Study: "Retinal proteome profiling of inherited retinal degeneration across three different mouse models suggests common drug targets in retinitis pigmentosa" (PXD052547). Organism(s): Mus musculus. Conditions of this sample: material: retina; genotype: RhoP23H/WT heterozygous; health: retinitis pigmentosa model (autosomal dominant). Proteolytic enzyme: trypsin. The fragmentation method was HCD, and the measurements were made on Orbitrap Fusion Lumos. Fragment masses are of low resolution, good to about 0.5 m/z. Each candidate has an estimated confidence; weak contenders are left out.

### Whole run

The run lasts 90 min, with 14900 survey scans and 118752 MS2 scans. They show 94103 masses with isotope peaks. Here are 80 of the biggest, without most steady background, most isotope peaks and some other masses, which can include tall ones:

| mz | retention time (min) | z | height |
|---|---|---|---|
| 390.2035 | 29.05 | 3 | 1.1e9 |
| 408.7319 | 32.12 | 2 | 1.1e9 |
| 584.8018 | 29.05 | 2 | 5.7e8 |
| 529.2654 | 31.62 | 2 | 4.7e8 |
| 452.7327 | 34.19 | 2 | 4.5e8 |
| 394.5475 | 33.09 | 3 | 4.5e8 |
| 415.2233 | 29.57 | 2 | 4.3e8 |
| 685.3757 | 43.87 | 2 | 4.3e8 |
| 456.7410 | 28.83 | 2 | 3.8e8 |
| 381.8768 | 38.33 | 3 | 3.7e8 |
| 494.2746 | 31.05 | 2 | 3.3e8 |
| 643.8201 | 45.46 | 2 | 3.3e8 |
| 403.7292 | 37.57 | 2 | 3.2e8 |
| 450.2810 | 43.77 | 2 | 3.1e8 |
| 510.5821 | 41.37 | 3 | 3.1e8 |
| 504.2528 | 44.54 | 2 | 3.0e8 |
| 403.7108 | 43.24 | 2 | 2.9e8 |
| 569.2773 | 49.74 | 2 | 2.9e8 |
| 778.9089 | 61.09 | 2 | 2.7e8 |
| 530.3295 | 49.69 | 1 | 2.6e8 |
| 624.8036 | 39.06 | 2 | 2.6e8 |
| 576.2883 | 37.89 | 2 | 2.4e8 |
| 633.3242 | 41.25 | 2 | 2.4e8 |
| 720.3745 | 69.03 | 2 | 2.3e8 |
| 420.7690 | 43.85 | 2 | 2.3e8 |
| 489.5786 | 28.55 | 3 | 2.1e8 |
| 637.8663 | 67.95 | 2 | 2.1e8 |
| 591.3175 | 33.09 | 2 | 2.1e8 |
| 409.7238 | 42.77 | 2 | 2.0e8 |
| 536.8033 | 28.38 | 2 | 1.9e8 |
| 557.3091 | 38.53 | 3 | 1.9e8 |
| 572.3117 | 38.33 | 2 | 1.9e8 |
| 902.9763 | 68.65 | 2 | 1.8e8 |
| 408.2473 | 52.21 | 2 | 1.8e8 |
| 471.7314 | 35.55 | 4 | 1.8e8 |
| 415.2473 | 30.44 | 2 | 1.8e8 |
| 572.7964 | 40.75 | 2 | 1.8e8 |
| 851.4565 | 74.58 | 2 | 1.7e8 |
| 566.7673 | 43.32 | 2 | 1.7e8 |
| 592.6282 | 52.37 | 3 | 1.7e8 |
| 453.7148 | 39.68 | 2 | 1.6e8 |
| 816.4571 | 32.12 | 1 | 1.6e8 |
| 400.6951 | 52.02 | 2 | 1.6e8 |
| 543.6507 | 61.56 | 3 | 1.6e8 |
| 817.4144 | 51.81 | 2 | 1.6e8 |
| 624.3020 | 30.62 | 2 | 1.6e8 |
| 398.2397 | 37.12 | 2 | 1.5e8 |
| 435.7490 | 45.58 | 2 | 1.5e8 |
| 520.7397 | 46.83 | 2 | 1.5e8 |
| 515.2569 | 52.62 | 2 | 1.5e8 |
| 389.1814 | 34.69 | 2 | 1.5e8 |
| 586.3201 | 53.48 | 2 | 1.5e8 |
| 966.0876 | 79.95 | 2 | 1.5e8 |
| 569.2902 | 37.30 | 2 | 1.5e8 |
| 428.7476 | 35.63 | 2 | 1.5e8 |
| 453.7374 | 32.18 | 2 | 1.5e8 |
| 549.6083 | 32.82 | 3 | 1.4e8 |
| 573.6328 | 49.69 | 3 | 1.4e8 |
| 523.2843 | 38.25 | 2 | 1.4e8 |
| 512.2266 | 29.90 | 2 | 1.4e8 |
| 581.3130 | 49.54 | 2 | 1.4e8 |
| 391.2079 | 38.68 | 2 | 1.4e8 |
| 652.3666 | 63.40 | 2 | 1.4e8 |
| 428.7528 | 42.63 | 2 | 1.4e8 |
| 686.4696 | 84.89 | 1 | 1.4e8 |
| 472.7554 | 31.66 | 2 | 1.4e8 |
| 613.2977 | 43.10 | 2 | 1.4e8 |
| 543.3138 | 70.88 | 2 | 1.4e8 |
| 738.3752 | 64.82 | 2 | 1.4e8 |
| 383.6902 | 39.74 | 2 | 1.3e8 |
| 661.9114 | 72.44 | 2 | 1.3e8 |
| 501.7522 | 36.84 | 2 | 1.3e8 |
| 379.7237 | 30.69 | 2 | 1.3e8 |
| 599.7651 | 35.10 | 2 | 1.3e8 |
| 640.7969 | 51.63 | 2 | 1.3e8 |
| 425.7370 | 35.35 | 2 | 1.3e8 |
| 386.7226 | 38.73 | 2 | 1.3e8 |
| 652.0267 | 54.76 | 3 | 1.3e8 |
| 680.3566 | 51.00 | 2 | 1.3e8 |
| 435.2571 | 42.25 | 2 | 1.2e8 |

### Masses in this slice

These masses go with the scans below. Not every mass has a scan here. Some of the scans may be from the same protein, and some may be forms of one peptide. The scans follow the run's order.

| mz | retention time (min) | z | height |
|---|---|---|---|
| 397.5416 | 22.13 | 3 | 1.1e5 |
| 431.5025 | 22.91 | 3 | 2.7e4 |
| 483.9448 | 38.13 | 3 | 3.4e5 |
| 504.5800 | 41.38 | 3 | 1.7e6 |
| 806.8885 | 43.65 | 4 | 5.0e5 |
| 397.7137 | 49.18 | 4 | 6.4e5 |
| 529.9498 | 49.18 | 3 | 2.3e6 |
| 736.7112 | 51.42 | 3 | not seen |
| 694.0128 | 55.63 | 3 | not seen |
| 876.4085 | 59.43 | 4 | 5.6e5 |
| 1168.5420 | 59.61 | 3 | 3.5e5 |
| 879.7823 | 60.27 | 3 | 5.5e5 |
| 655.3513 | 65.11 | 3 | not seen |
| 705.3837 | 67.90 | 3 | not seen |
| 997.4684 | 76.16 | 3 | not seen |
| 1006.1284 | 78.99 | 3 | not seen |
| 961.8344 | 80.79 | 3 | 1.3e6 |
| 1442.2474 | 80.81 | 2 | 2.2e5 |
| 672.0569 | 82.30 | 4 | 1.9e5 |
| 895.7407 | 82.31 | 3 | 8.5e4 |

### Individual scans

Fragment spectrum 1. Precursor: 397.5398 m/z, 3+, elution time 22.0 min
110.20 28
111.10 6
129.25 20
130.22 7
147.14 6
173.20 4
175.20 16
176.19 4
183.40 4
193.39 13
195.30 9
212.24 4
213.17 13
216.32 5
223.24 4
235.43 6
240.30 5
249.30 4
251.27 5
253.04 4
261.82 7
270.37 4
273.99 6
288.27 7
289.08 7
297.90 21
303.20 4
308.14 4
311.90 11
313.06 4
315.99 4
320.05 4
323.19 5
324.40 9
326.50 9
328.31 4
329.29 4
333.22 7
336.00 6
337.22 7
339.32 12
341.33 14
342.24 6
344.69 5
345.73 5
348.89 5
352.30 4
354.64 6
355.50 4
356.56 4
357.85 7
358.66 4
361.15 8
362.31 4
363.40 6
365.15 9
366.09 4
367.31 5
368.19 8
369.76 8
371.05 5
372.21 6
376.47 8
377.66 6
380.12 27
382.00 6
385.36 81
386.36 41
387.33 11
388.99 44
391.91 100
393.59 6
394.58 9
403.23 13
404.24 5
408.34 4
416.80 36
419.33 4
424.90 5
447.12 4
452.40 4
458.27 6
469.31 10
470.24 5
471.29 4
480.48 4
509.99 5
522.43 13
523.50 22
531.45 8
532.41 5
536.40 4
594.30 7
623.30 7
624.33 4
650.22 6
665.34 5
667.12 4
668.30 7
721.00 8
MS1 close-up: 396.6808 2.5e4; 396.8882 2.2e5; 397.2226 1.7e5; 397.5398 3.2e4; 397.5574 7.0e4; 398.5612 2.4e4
Likeliest peptide: EEQPLATKM[Oxidation]K, 40%; or QIVEATESWK, 5%; or anything else, 55%
Different peptides fit this precursor.
Peak identities, assuming the first: 391.91 -> p-18^3+, 385.36 -> b7^2+, 297.90 -> y5^2+, 403.23 -> y7^2+, 311.90 -> y8^3+, 531.45 -> y9^2+, 668.30 -> b6, 594.30 -> y5, 147.14 -> y1

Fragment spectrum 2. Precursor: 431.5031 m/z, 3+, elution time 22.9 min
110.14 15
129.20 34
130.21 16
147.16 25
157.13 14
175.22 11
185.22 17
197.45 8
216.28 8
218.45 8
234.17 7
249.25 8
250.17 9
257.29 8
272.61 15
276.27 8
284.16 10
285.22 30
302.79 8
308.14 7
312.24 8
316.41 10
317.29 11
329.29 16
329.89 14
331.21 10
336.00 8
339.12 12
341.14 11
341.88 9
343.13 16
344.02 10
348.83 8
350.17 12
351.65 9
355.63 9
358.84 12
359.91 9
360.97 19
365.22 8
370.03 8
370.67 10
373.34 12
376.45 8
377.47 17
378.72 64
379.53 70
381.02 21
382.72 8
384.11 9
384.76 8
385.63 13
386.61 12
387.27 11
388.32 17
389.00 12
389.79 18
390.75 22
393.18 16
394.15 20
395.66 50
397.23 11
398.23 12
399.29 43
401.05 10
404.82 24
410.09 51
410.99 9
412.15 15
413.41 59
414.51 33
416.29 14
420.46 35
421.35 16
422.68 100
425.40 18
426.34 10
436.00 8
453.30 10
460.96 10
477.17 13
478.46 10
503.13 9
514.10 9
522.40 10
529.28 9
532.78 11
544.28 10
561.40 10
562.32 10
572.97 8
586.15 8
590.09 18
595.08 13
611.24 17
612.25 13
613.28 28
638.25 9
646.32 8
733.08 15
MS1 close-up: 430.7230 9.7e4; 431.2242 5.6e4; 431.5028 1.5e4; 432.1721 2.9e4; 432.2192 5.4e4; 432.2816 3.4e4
Likeliest peptide: NGGC[Carbamidomethyl]NHMQC[Carbamidomethyl]SK, 90%
Peak identities: 395.66 -> y6^2+, 129.20 -> y1-18, 147.16 -> y1, 394.15 -> y3, 110.14 -> imm H, 389.00 -> b4, 532.78 -> y8^2+, 561.40 -> y9^2+, 503.13 -> b5, 216.28 -> y2-18, 234.17 -> y2

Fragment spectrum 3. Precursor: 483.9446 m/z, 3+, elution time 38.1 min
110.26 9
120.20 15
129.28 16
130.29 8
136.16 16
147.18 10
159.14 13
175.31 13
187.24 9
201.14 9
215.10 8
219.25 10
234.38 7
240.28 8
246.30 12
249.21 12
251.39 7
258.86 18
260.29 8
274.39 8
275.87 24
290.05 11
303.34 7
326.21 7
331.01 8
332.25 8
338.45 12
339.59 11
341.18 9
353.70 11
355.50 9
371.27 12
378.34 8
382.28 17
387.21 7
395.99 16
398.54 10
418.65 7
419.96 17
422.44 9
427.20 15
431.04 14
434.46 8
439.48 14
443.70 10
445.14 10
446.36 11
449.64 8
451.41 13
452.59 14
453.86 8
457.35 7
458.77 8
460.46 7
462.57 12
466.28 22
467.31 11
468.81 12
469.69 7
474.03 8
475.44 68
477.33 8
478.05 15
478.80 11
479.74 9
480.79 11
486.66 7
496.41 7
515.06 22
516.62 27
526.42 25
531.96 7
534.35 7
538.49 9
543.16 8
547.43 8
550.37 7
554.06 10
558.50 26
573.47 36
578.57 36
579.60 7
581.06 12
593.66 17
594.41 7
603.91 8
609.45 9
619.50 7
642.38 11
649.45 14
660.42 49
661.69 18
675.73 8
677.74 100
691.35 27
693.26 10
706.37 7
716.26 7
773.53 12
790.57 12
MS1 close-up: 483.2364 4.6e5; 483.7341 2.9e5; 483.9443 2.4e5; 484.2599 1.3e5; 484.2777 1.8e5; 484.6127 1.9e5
Likeliest peptide: AGPRPVVLSGPSGAGK, 99%
Peak identities: 677.74 -> b7, 660.42 -> y8, 578.57 -> b6, 573.47 -> y7, 516.62 -> b11^2+ or y6, 661.69 -> y14^2+, 382.28 -> b4, 395.99 -> b8^2+, 439.48 -> b9^2+, 773.53 -> y9, 790.57 -> b8, 290.05 -> b6^2+, 147.18 -> y1, 332.25 -> y4, 331.01 -> y8^2+, 486.66 -> y11^2+, 579.60 -> b6 isotope

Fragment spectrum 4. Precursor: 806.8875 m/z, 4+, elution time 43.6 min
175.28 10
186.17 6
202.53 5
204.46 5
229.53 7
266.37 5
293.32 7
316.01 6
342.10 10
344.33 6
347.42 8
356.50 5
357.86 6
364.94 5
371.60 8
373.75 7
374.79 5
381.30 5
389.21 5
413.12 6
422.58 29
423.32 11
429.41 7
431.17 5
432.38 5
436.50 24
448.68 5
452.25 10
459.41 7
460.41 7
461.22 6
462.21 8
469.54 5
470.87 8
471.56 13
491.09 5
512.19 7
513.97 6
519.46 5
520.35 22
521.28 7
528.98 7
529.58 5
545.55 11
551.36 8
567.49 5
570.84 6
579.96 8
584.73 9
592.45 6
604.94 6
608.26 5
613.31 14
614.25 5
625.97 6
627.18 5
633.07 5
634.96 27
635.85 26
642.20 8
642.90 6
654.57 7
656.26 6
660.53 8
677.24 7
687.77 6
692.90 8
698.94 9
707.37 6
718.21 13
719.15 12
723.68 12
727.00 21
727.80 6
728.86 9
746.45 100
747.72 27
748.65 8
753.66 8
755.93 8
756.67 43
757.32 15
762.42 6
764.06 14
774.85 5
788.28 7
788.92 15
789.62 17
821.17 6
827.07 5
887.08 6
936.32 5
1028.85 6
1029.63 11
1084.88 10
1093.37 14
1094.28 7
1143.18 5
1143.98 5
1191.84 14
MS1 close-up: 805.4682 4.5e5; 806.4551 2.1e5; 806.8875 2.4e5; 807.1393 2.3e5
Likeliest peptide: RPQYSNPPVQGEVMEGADNQ[Deamidated]GAGEQGRPVR, 25%; or RPQYSNPPVQGEVMEGADN[Deamidated]QGAGEQGRPVR, 25%; or RPQYSNPPVQGEVMEGADNQGAGEQGRPVR picked at isotope +1, 25%; or RPQYSNPPVQGEVMEGADNQGAGEQ[Deamidated]GRPVR, 10%
Peak identities, assuming the first: 746.45 -> b6, 756.67 -> y15^2+, 422.58 -> b7^2+, 520.35 -> b9^2+, 727.00 -> b13^2+, 1191.84 -> y23^2+, 613.31 -> b11^2+, 1093.37 -> y21^2+, 1029.63 -> y20^2+, 175.28 -> y1, 692.90 -> y13^2+, 470.87 -> b8^2+, 887.08 -> y17^2+, 1143.18 -> y22^2+

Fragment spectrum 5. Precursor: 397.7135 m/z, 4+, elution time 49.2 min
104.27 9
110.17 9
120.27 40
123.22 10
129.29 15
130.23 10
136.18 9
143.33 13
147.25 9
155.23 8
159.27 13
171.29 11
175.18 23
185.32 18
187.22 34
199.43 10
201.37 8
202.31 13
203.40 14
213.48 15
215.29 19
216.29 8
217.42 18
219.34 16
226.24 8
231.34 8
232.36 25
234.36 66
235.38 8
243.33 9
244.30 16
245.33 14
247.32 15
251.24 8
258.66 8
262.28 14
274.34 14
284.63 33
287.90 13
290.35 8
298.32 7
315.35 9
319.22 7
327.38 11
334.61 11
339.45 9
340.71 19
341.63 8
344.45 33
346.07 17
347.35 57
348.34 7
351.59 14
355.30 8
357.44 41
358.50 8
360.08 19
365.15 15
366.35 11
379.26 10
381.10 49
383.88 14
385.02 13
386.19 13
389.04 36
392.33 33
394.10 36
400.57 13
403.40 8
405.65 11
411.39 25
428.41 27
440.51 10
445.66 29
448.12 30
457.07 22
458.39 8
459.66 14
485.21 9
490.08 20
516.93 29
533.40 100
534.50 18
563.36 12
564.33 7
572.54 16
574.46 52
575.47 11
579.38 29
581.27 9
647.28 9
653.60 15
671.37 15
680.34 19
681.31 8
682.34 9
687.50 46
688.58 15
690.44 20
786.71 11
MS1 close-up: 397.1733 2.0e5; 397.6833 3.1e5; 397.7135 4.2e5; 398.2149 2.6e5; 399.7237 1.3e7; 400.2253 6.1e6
Likeliest peptide: KDIAQDMVLYHVR, 99%
Peak identities: 574.46 -> y4, 687.50 -> y5, 357.44 -> b3, 394.10 -> y6^2+, 344.45 -> y5^2+, 516.93 -> y8^2+, 428.41 -> b4, 411.39 -> y3, 175.18 -> y1, 244.30 -> b2, 688.58 -> y5 isotope, 671.37 -> b6, 459.66 -> y7^2+, 274.34 -> y2, 575.47 -> y4 isotope, 110.17 -> imm H, 104.27 -> imm M, 136.18 -> imm Y, 226.24 -> b2-18, 358.50 -> b3 isotope

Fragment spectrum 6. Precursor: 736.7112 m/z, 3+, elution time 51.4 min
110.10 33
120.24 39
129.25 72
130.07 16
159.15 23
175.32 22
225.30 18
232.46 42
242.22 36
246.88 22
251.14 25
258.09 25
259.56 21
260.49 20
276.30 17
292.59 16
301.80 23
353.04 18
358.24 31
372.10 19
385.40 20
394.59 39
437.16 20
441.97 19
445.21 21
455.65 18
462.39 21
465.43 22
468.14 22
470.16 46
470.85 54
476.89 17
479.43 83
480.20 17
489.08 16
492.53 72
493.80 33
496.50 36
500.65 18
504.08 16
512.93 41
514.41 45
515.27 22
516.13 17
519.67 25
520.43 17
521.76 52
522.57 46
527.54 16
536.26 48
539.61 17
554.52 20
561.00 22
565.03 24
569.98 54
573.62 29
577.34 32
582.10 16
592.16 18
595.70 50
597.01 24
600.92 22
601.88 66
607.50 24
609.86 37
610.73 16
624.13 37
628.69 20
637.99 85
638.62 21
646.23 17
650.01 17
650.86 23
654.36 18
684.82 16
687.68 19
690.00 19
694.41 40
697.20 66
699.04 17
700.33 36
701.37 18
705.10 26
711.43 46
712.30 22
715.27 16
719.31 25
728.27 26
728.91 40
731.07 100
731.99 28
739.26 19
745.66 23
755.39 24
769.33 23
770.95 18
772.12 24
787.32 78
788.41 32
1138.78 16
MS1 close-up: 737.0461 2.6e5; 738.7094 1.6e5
Likeliest peptide: KLFQEHSSIFGFSVSHTTR, 99%
Peak identities: 731.07 -> p-18^3+, 637.99 -> b11^2+, 479.43 -> b8^2+, 787.32 -> y7, 569.98 -> y10^2+, 521.76 -> y14^3+, 536.26 -> b9^2+, 711.43 -> b12^2+, 514.41 -> y4, 694.41 -> y18^3+, 120.24 -> imm F, 700.33 -> y6, 242.22 -> b2, 496.50 -> y9^2+, 110.10 -> imm H, 788.41 -> y7 isotope, 175.32 -> y1, 701.37 -> y6 isotope, 646.23 -> b5, 276.30 -> y2

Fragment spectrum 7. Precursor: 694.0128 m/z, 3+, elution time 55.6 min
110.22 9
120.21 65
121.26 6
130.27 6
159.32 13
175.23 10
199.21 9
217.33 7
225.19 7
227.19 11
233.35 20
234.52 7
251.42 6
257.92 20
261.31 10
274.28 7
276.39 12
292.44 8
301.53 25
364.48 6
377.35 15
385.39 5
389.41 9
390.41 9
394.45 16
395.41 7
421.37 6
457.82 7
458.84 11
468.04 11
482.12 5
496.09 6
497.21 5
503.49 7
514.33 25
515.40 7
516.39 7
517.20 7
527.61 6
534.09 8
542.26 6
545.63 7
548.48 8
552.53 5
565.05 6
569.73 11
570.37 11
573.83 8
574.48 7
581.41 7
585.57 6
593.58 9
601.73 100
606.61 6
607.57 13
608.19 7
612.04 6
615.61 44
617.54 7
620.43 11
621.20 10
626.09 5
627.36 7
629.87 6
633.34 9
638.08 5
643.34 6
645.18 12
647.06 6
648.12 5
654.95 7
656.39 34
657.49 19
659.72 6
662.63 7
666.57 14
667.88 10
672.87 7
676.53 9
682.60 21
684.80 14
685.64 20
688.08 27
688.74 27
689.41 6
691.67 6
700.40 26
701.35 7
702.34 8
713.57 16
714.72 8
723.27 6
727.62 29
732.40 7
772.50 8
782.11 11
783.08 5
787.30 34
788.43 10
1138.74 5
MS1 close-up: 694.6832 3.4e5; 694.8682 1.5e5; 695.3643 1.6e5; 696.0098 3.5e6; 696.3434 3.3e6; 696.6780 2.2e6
Compared with scan 6, the neutral mass is about 128.10 Da lighter. The peaks in common include that scan's y1, y2, y4, y6, y7 and y10^2+. Moved by the same mass, divided by the ion's charge: scan 6's b11^2+ to 573.83 (b10^2+ here).
Likeliest peptide: LFQEHSSIFGFSVSHTTR, 99%
Peak identities: 601.73 -> y5 or y16-18^3+, 120.21 -> imm F, 656.39 -> y17^3+, 787.30 -> y7, 700.40 -> y6, 301.53 -> y5^2+, 514.33 -> y4, 233.35 -> a2, 257.92 -> y4^2+, 713.57 -> y13^2+, 394.45 -> y7^2+, 377.35 -> y3, 607.57 -> y16^3+, 276.39 -> y2, 782.11 -> y14^2+, 468.04 -> y8^2+, 569.73 -> y10^2+, 261.31 -> b2, 788.43 -> y7 isotope, 175.23 -> y1, 389.41 -> b3, 110.22 -> imm H, 573.83 -> b10^2+, 701.35 -> y6 isotope, 515.40 -> y4 isotope, 1138.74 -> y10

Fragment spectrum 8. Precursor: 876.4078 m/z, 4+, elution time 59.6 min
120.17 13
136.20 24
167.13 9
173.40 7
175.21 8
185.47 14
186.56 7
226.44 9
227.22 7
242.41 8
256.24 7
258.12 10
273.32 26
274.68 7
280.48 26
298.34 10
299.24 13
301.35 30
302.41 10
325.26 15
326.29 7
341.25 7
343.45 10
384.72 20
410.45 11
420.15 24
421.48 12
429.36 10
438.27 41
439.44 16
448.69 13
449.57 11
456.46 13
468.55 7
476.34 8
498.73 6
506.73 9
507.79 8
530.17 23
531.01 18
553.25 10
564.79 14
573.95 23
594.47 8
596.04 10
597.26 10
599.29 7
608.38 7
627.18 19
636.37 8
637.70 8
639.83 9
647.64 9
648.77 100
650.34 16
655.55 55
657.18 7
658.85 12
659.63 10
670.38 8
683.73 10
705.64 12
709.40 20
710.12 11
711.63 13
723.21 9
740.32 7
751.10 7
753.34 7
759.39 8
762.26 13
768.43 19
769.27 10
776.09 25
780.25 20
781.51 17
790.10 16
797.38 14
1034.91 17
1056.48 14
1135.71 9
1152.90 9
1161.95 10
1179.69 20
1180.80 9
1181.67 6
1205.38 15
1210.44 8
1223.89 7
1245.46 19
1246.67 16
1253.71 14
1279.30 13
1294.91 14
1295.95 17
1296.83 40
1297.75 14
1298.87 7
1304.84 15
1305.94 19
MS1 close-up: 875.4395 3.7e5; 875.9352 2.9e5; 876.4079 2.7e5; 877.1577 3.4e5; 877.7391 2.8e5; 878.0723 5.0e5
Likeliest peptide: HYPEAGIQYSSTTTGDGRPLDIEFSGSC[Carbamidomethyl]SLEK, 99%
Peak identities: 655.55 -> b6, 301.35 -> b2, 273.32 -> a2, 136.20 -> imm Y, 573.95 -> b10^2+, 768.43 -> b7, 1245.46 -> b23^2+, 1034.91 -> y19^2+, 120.17 -> imm F, 769.27 -> b7 isotope, 1135.71 -> y21^2+, 476.34 -> y4, 636.37 -> y5, 599.29 -> y16^3+

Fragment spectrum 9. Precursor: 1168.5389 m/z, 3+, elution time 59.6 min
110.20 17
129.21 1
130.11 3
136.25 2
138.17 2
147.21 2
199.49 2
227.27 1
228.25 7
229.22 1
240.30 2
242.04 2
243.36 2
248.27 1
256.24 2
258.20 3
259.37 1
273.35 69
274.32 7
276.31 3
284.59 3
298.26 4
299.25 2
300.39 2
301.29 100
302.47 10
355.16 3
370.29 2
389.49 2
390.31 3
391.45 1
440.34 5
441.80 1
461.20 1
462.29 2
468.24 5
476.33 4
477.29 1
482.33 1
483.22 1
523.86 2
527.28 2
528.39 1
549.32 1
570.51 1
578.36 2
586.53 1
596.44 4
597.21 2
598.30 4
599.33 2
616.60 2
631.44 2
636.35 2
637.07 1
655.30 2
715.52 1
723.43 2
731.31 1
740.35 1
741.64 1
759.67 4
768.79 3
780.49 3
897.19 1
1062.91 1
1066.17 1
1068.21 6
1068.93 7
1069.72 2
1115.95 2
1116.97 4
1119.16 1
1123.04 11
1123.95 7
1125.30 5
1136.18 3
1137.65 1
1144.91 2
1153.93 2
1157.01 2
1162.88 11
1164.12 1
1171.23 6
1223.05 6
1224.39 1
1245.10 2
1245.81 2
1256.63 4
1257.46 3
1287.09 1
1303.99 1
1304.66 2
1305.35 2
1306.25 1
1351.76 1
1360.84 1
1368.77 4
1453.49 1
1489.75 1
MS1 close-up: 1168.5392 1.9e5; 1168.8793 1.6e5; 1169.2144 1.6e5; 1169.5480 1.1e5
Likeliest peptide: HYPEAGIQYSSTTTGDGRPLDIEFSGSC[Carbamidomethyl]SLEK picked at isotope +1, 75%; or HYPEAGIQ[Deamidated]YSSTTTGDGRPLDIEFSGSC[Carbamidomethyl]SLEK, 5%; or anything else, 20%
Peak identities, assuming the first: 301.29 -> b2, 273.35 -> a2, 110.20 -> imm H, 598.30 -> b5, 1256.63 -> y11, 476.33 -> y4, 258.20 -> y2-18, 1257.46 -> y11 isotope, 130.11 -> y1-17, 276.31 -> y2, 780.49 -> y7, 527.28 -> b4, 147.21 -> y1, 1245.10 -> b23^2+, 599.33 -> b5 isotope, 477.29 -> y4 isotope

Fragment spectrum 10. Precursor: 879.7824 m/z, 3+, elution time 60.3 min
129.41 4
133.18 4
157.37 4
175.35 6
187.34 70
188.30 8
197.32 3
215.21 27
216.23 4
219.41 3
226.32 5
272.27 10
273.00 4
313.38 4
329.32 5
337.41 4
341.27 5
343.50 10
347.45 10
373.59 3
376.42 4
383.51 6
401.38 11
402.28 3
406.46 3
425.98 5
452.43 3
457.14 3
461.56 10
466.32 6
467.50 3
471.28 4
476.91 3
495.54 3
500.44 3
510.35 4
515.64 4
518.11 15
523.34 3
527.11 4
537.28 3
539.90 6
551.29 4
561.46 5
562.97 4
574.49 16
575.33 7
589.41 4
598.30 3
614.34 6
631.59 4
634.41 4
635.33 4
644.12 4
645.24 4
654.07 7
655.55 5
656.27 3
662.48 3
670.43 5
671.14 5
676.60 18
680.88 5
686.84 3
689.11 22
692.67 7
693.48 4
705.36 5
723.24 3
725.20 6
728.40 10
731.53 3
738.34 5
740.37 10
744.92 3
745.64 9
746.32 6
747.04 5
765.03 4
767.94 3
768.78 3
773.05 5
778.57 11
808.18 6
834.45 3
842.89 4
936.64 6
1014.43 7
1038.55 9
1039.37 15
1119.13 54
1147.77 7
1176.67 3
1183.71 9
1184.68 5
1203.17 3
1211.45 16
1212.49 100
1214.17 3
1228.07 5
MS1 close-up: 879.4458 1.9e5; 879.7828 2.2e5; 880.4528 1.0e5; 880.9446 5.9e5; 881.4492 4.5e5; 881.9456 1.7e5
Likeliest peptide: TLGEC[Carbamidomethyl]GFTSQTARPQAPATVGLAFR picked at isotope +1, 75%; or TLGEC[Carbamidomethyl]GFTSQTARPQ[Deamidated]APATVGLAFR, 10%; or TLGEC[Carbamidomethyl]GFTSQ[Deamidated]TARPQAPATVGLAFR, 5%
Peak identities, assuming the first: 187.34 -> a2, 215.21 -> b2, 1211.45 -> y23^2+, 778.57 -> y15^2+, 401.38 -> b4, 728.40 -> y14^2+, 272.27 -> b3, 740.37 -> y21-18^3+, 1038.55 -> y20^2+, 561.46 -> b5, 662.48 -> y6, 402.28 -> b4 isotope

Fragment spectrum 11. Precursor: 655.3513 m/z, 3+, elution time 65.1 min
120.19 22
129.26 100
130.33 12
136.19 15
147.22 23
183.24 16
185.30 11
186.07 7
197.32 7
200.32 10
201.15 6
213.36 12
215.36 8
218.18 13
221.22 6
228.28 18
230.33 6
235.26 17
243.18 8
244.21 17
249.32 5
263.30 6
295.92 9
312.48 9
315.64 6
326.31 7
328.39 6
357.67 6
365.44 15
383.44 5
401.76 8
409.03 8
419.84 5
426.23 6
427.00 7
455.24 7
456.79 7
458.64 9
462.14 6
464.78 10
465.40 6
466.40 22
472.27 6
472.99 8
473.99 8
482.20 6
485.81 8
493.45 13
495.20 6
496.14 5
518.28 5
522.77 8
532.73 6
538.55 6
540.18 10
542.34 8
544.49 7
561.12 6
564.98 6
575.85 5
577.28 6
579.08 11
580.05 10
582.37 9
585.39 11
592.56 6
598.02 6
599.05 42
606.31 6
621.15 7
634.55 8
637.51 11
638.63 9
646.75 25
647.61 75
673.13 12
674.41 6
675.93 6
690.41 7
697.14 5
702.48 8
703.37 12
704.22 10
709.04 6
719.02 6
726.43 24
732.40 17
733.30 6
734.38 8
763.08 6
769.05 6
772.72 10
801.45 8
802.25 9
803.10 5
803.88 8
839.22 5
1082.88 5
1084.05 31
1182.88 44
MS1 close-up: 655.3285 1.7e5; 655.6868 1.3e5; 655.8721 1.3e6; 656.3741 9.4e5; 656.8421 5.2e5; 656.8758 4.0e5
Likeliest peptide: KELSVMNSEELISFPLK, 75%; or anything else, 25%
Peak identities: 129.26 -> y1-18 or b2^2+, 147.22 -> y1, 120.19 -> imm F, 802.25 -> b7, 243.18 -> y2-17, 538.55 -> y9^2+, 803.10 -> b7 isotope

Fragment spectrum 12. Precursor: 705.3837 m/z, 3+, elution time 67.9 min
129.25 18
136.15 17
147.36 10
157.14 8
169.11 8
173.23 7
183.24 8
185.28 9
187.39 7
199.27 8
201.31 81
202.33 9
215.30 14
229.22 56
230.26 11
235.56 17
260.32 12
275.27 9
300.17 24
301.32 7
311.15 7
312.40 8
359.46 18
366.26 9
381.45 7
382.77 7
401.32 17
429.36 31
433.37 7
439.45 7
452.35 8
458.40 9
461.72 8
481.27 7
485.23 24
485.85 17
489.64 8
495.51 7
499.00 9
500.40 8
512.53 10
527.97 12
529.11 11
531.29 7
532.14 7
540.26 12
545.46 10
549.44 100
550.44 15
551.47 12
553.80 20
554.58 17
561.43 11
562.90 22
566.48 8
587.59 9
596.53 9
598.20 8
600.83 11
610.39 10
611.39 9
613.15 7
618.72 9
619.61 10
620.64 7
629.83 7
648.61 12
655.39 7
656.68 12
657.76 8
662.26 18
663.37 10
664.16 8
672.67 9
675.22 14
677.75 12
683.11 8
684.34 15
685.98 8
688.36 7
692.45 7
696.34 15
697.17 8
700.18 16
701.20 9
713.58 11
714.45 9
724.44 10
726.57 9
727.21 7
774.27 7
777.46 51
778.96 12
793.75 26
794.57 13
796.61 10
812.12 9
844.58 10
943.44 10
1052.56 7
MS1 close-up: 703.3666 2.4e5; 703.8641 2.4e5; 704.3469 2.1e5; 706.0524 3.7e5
Likeliest peptide: VYSPHVLNLTLVDLPGM[Oxidation]TK picked at isotope +1, 85%; or anything else, 15%
Peak identities: 549.44 -> y5, 777.46 -> y7, 429.36 -> b4-18, 562.90 -> b10^2+, 662.26 -> y6, 136.15 -> imm Y, 550.44 -> y5 isotope, 512.53 -> b9^2+, 619.61 -> b11^2+, 147.36 -> y1, 663.37 -> y6 isotope, 796.61 -> b7, 726.57 -> b13^2+, 452.35 -> y4, 495.51 -> y9^2+, 531.29 -> y5-18, 655.39 -> a6

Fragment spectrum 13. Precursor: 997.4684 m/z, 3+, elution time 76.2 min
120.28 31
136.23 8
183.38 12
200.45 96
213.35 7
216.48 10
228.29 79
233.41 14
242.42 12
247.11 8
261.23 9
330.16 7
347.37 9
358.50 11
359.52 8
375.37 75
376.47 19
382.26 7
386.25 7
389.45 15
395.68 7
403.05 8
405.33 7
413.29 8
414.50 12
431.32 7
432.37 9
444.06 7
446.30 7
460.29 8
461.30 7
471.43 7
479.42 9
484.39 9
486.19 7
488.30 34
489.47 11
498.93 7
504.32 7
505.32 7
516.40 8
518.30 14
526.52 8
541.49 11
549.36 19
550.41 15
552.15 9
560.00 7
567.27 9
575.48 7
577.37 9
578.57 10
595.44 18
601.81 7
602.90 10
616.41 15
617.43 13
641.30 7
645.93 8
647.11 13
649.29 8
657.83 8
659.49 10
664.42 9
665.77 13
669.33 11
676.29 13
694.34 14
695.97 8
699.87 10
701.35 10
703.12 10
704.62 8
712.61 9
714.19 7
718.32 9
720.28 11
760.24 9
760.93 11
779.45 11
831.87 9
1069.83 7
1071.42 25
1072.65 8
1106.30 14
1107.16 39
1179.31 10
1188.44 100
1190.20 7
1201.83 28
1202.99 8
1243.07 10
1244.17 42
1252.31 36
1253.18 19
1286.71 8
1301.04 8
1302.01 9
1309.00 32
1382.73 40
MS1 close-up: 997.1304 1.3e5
Likeliest peptide: EKTENTGKPPRVSNC[Carbamidomethyl]SVASDDVEDLDK, 65%; or anything else, 35%
Peak identities: 375.37 -> y3, 1107.16 -> y20-18^2+, 1252.31 -> y23^2+, 488.30 -> b4, 1309.00 -> b24^2+, 376.47 -> y3 isotope, 518.30 -> y9^2+, 669.33 -> b12^2+ or y18^3+, 489.47 -> b4 isotope, 760.93 -> b14-18^2+, 720.28 -> b20^3+, 701.35 -> y6-17, 567.27 -> b15^3+, 760.24 -> b7, 718.32 -> y6, 460.29 -> a4

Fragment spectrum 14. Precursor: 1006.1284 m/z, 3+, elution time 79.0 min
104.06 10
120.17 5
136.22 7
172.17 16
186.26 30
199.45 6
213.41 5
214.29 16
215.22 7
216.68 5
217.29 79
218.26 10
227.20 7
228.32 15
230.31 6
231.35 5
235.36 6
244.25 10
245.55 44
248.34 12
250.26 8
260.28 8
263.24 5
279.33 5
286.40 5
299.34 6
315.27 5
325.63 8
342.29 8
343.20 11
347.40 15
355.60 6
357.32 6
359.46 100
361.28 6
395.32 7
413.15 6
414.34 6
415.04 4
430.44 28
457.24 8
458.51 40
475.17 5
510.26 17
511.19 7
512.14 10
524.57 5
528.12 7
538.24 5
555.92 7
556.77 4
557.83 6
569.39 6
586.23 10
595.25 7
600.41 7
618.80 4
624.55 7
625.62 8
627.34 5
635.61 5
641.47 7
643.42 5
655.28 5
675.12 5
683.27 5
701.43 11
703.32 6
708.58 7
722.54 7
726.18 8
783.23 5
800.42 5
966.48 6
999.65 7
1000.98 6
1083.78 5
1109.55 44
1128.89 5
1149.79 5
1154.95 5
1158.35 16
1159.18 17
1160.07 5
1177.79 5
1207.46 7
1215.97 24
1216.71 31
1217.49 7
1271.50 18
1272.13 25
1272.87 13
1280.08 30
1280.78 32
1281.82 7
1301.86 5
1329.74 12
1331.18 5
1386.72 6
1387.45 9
Likeliest peptide: MINVQDVAEC[Carbamidomethyl]PHFSSFADELTDYVTK, 99%
Peak identities: 359.46 -> b3, 217.29 -> a2, 245.55 -> b2, 458.51 -> b4, 1280.08 -> y22^2+, 430.44 -> a4, 1215.97 -> y21^2+, 1271.50 -> y22-18^2+, 510.26 -> y4, 347.40 -> y3, 248.34 -> y2, 1329.74 -> y23^2+, 701.43 -> b6, 586.23 -> b5, 625.62 -> y5, 708.58 -> y6-18, 136.22 -> imm Y, 511.19 -> y4 isotope, 230.31 -> y2-18, 1301.86 -> y11, 800.42 -> b7, 1083.78 -> y9, 120.17 -> imm F

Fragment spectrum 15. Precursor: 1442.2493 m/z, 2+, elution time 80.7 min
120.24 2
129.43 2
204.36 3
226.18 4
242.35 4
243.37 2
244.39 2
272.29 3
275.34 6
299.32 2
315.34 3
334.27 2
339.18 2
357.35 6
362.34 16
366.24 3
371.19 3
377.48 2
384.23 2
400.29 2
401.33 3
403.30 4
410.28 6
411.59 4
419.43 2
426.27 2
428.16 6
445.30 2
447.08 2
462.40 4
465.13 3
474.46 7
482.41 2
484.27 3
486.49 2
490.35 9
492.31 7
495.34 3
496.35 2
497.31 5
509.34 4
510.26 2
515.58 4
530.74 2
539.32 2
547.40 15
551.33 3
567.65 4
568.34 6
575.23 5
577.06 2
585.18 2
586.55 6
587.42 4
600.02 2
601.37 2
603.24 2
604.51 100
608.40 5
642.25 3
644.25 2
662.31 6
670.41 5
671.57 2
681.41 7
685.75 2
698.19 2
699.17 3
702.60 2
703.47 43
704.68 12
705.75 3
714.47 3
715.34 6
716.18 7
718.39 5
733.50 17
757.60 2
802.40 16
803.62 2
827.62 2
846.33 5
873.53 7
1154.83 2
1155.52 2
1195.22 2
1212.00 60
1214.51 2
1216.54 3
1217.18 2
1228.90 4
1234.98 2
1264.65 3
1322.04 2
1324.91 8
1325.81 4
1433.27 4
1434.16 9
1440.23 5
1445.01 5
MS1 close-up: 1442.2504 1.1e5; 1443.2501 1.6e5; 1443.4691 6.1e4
Likeliest peptide: LQDAFSAIGQNADLDLPQIAVVGGQSAGK, 99%
Peak identities: 604.51 -> y7, 1212.00 -> y13, 703.47 -> y8, 733.50 -> b7, 802.40 -> y9, 362.34 -> y4, 547.40 -> y6, 490.35 -> y5, 1434.16 -> p-17^2+, 1324.91 -> y14, 873.53 -> y10, 357.35 -> b3, 275.34 -> y3, 410.28 -> b4-18, 242.35 -> b2, 1325.81 -> y14 isotope, 204.36 -> y2, 120.24 -> imm F, 400.29 -> a4

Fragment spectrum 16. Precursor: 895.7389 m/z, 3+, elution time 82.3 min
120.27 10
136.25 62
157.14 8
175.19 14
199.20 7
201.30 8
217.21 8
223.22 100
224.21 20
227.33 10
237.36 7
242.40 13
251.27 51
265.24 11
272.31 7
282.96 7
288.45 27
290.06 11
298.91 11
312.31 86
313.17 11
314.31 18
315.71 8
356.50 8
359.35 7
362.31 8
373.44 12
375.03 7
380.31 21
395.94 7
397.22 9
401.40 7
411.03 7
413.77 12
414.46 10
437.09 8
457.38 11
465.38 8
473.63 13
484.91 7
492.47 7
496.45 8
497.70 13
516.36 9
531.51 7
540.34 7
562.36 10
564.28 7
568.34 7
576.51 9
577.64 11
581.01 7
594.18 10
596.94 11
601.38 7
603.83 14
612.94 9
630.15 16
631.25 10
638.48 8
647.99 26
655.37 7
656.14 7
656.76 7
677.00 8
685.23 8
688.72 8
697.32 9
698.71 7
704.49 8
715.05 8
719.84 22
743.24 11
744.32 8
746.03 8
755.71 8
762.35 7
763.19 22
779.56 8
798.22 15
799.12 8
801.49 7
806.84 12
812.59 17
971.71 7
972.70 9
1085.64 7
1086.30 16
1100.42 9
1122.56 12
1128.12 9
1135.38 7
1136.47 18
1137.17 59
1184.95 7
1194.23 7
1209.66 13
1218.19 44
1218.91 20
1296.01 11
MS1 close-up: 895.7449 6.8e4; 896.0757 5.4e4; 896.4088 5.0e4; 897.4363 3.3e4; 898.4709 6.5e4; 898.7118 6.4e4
Likeliest peptide: SYYTDLEAFAMVTAGLC[Carbamidomethyl]HDIDHR, 99%
Peak identities: 223.22 -> a2, 312.31 -> y2, 136.25 -> imm Y, 251.27 -> b2, 1218.19 -> y21^2+, 647.99 -> y11^2+, 763.19 -> y13^2+, 1136.47 -> y20^2+, 812.59 -> y21^3+, 1086.30 -> y19^2+, 630.15 -> b5, 175.19 -> y1, 1122.56 -> y9, 743.24 -> b6, 120.27 -> imm F, 697.32 -> y12^2+, 540.34 -> y4, 655.37 -> y5

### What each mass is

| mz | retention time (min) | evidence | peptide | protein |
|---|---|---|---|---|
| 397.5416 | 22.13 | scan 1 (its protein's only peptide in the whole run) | EEQPLATKM[Oxidation]K (only a guess) | Ifi208, if the peptide is right (rests on one peptide) |
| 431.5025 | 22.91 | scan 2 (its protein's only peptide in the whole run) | NGGC[Carbamidomethyl]NHMQC[Carbamidomethyl]SK | Arih2 (rests on one peptide) |
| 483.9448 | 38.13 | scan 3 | AGPRPVVLSGPSGAGK | Guk1 |
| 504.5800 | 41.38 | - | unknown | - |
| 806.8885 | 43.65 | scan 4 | RPQYSNPPVQGEVMEGADNQ[Deamidated]GAGEQGRPVR (modification uncertain) | Ybx1 |
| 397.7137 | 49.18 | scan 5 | KDIAQDMVLYHVR | Pde6b |
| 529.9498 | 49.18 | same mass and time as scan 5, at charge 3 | KDIAQDMVLYHVR | Pde6b |
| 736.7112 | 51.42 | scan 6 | KLFQEHSSIFGFSVSHTTR | Guk1 |
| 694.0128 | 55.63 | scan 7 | LFQEHSSIFGFSVSHTTR | Guk1 |
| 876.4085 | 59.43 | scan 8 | HYPEAGIQYSSTTTGDGRPLDIEFSGSC[Carbamidomethyl]SLEK | Ndufa10 |
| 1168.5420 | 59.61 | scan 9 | HYPEAGIQYSSTTTGDGRPLDIEFSGSC[Carbamidomethyl]SLEK picked at isotope +1 (uncertain) | Ndufa10, if the peptide is right |
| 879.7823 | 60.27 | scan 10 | TLGEC[Carbamidomethyl]GFTSQTARPQAPATVGLAFR picked at isotope +1 (modification uncertain) | Elob |
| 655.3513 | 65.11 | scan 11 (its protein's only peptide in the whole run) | KELSVMNSEELISFPLK (uncertain) | Morc2a, if the peptide is right (rests on one peptide) |
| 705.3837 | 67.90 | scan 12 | VYSPHVLNLTLVDLPGM[Oxidation]TK picked at isotope +1 | Dnm1 |
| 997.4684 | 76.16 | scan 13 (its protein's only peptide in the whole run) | EKTENTGKPPRVSNC[Carbamidomethyl]SVASDDVEDLDK (uncertain) | Rad51ap1, if the peptide is right (rests on one peptide) |
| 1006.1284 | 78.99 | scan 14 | MINVQDVAEC[Carbamidomethyl]PHFSSFADELTDYVTK | Pde6b |
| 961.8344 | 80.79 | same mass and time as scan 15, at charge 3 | LQDAFSAIGQNADLDLPQIAVVGGQSAGK | Dnm1 |
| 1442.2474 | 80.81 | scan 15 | LQDAFSAIGQNADLDLPQIAVVGGQSAGK | Dnm1 |
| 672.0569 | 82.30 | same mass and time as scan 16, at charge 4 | SYYTDLEAFAMVTAGLC[Carbamidomethyl]HDIDHR | Pde6b |
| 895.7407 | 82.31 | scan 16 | SYYTDLEAFAMVTAGLC[Carbamidomethyl]HDIDHR | Pde6b |

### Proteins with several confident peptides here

- Scans 3, 6 and 7: 3 peptides of Guanylate kinase (Guk1, Q64520). These scans cover residues 2-17 and 23-41 of its 198 residues.
- Scans 5, 14 and 16: 3 peptides of Rod cGMP-specific 3',5'-cyclic phosphodiesterase subunit beta (Pde6b, P23440). These scans cover residues 148-173, 445-457 and 580-602 of its 856 residues.
- Scans 12 and 15: 2 peptides of Dynamin-1 (Dnm1, P39053). These scans cover residues 16-44 and 124-142 of its 867 residues.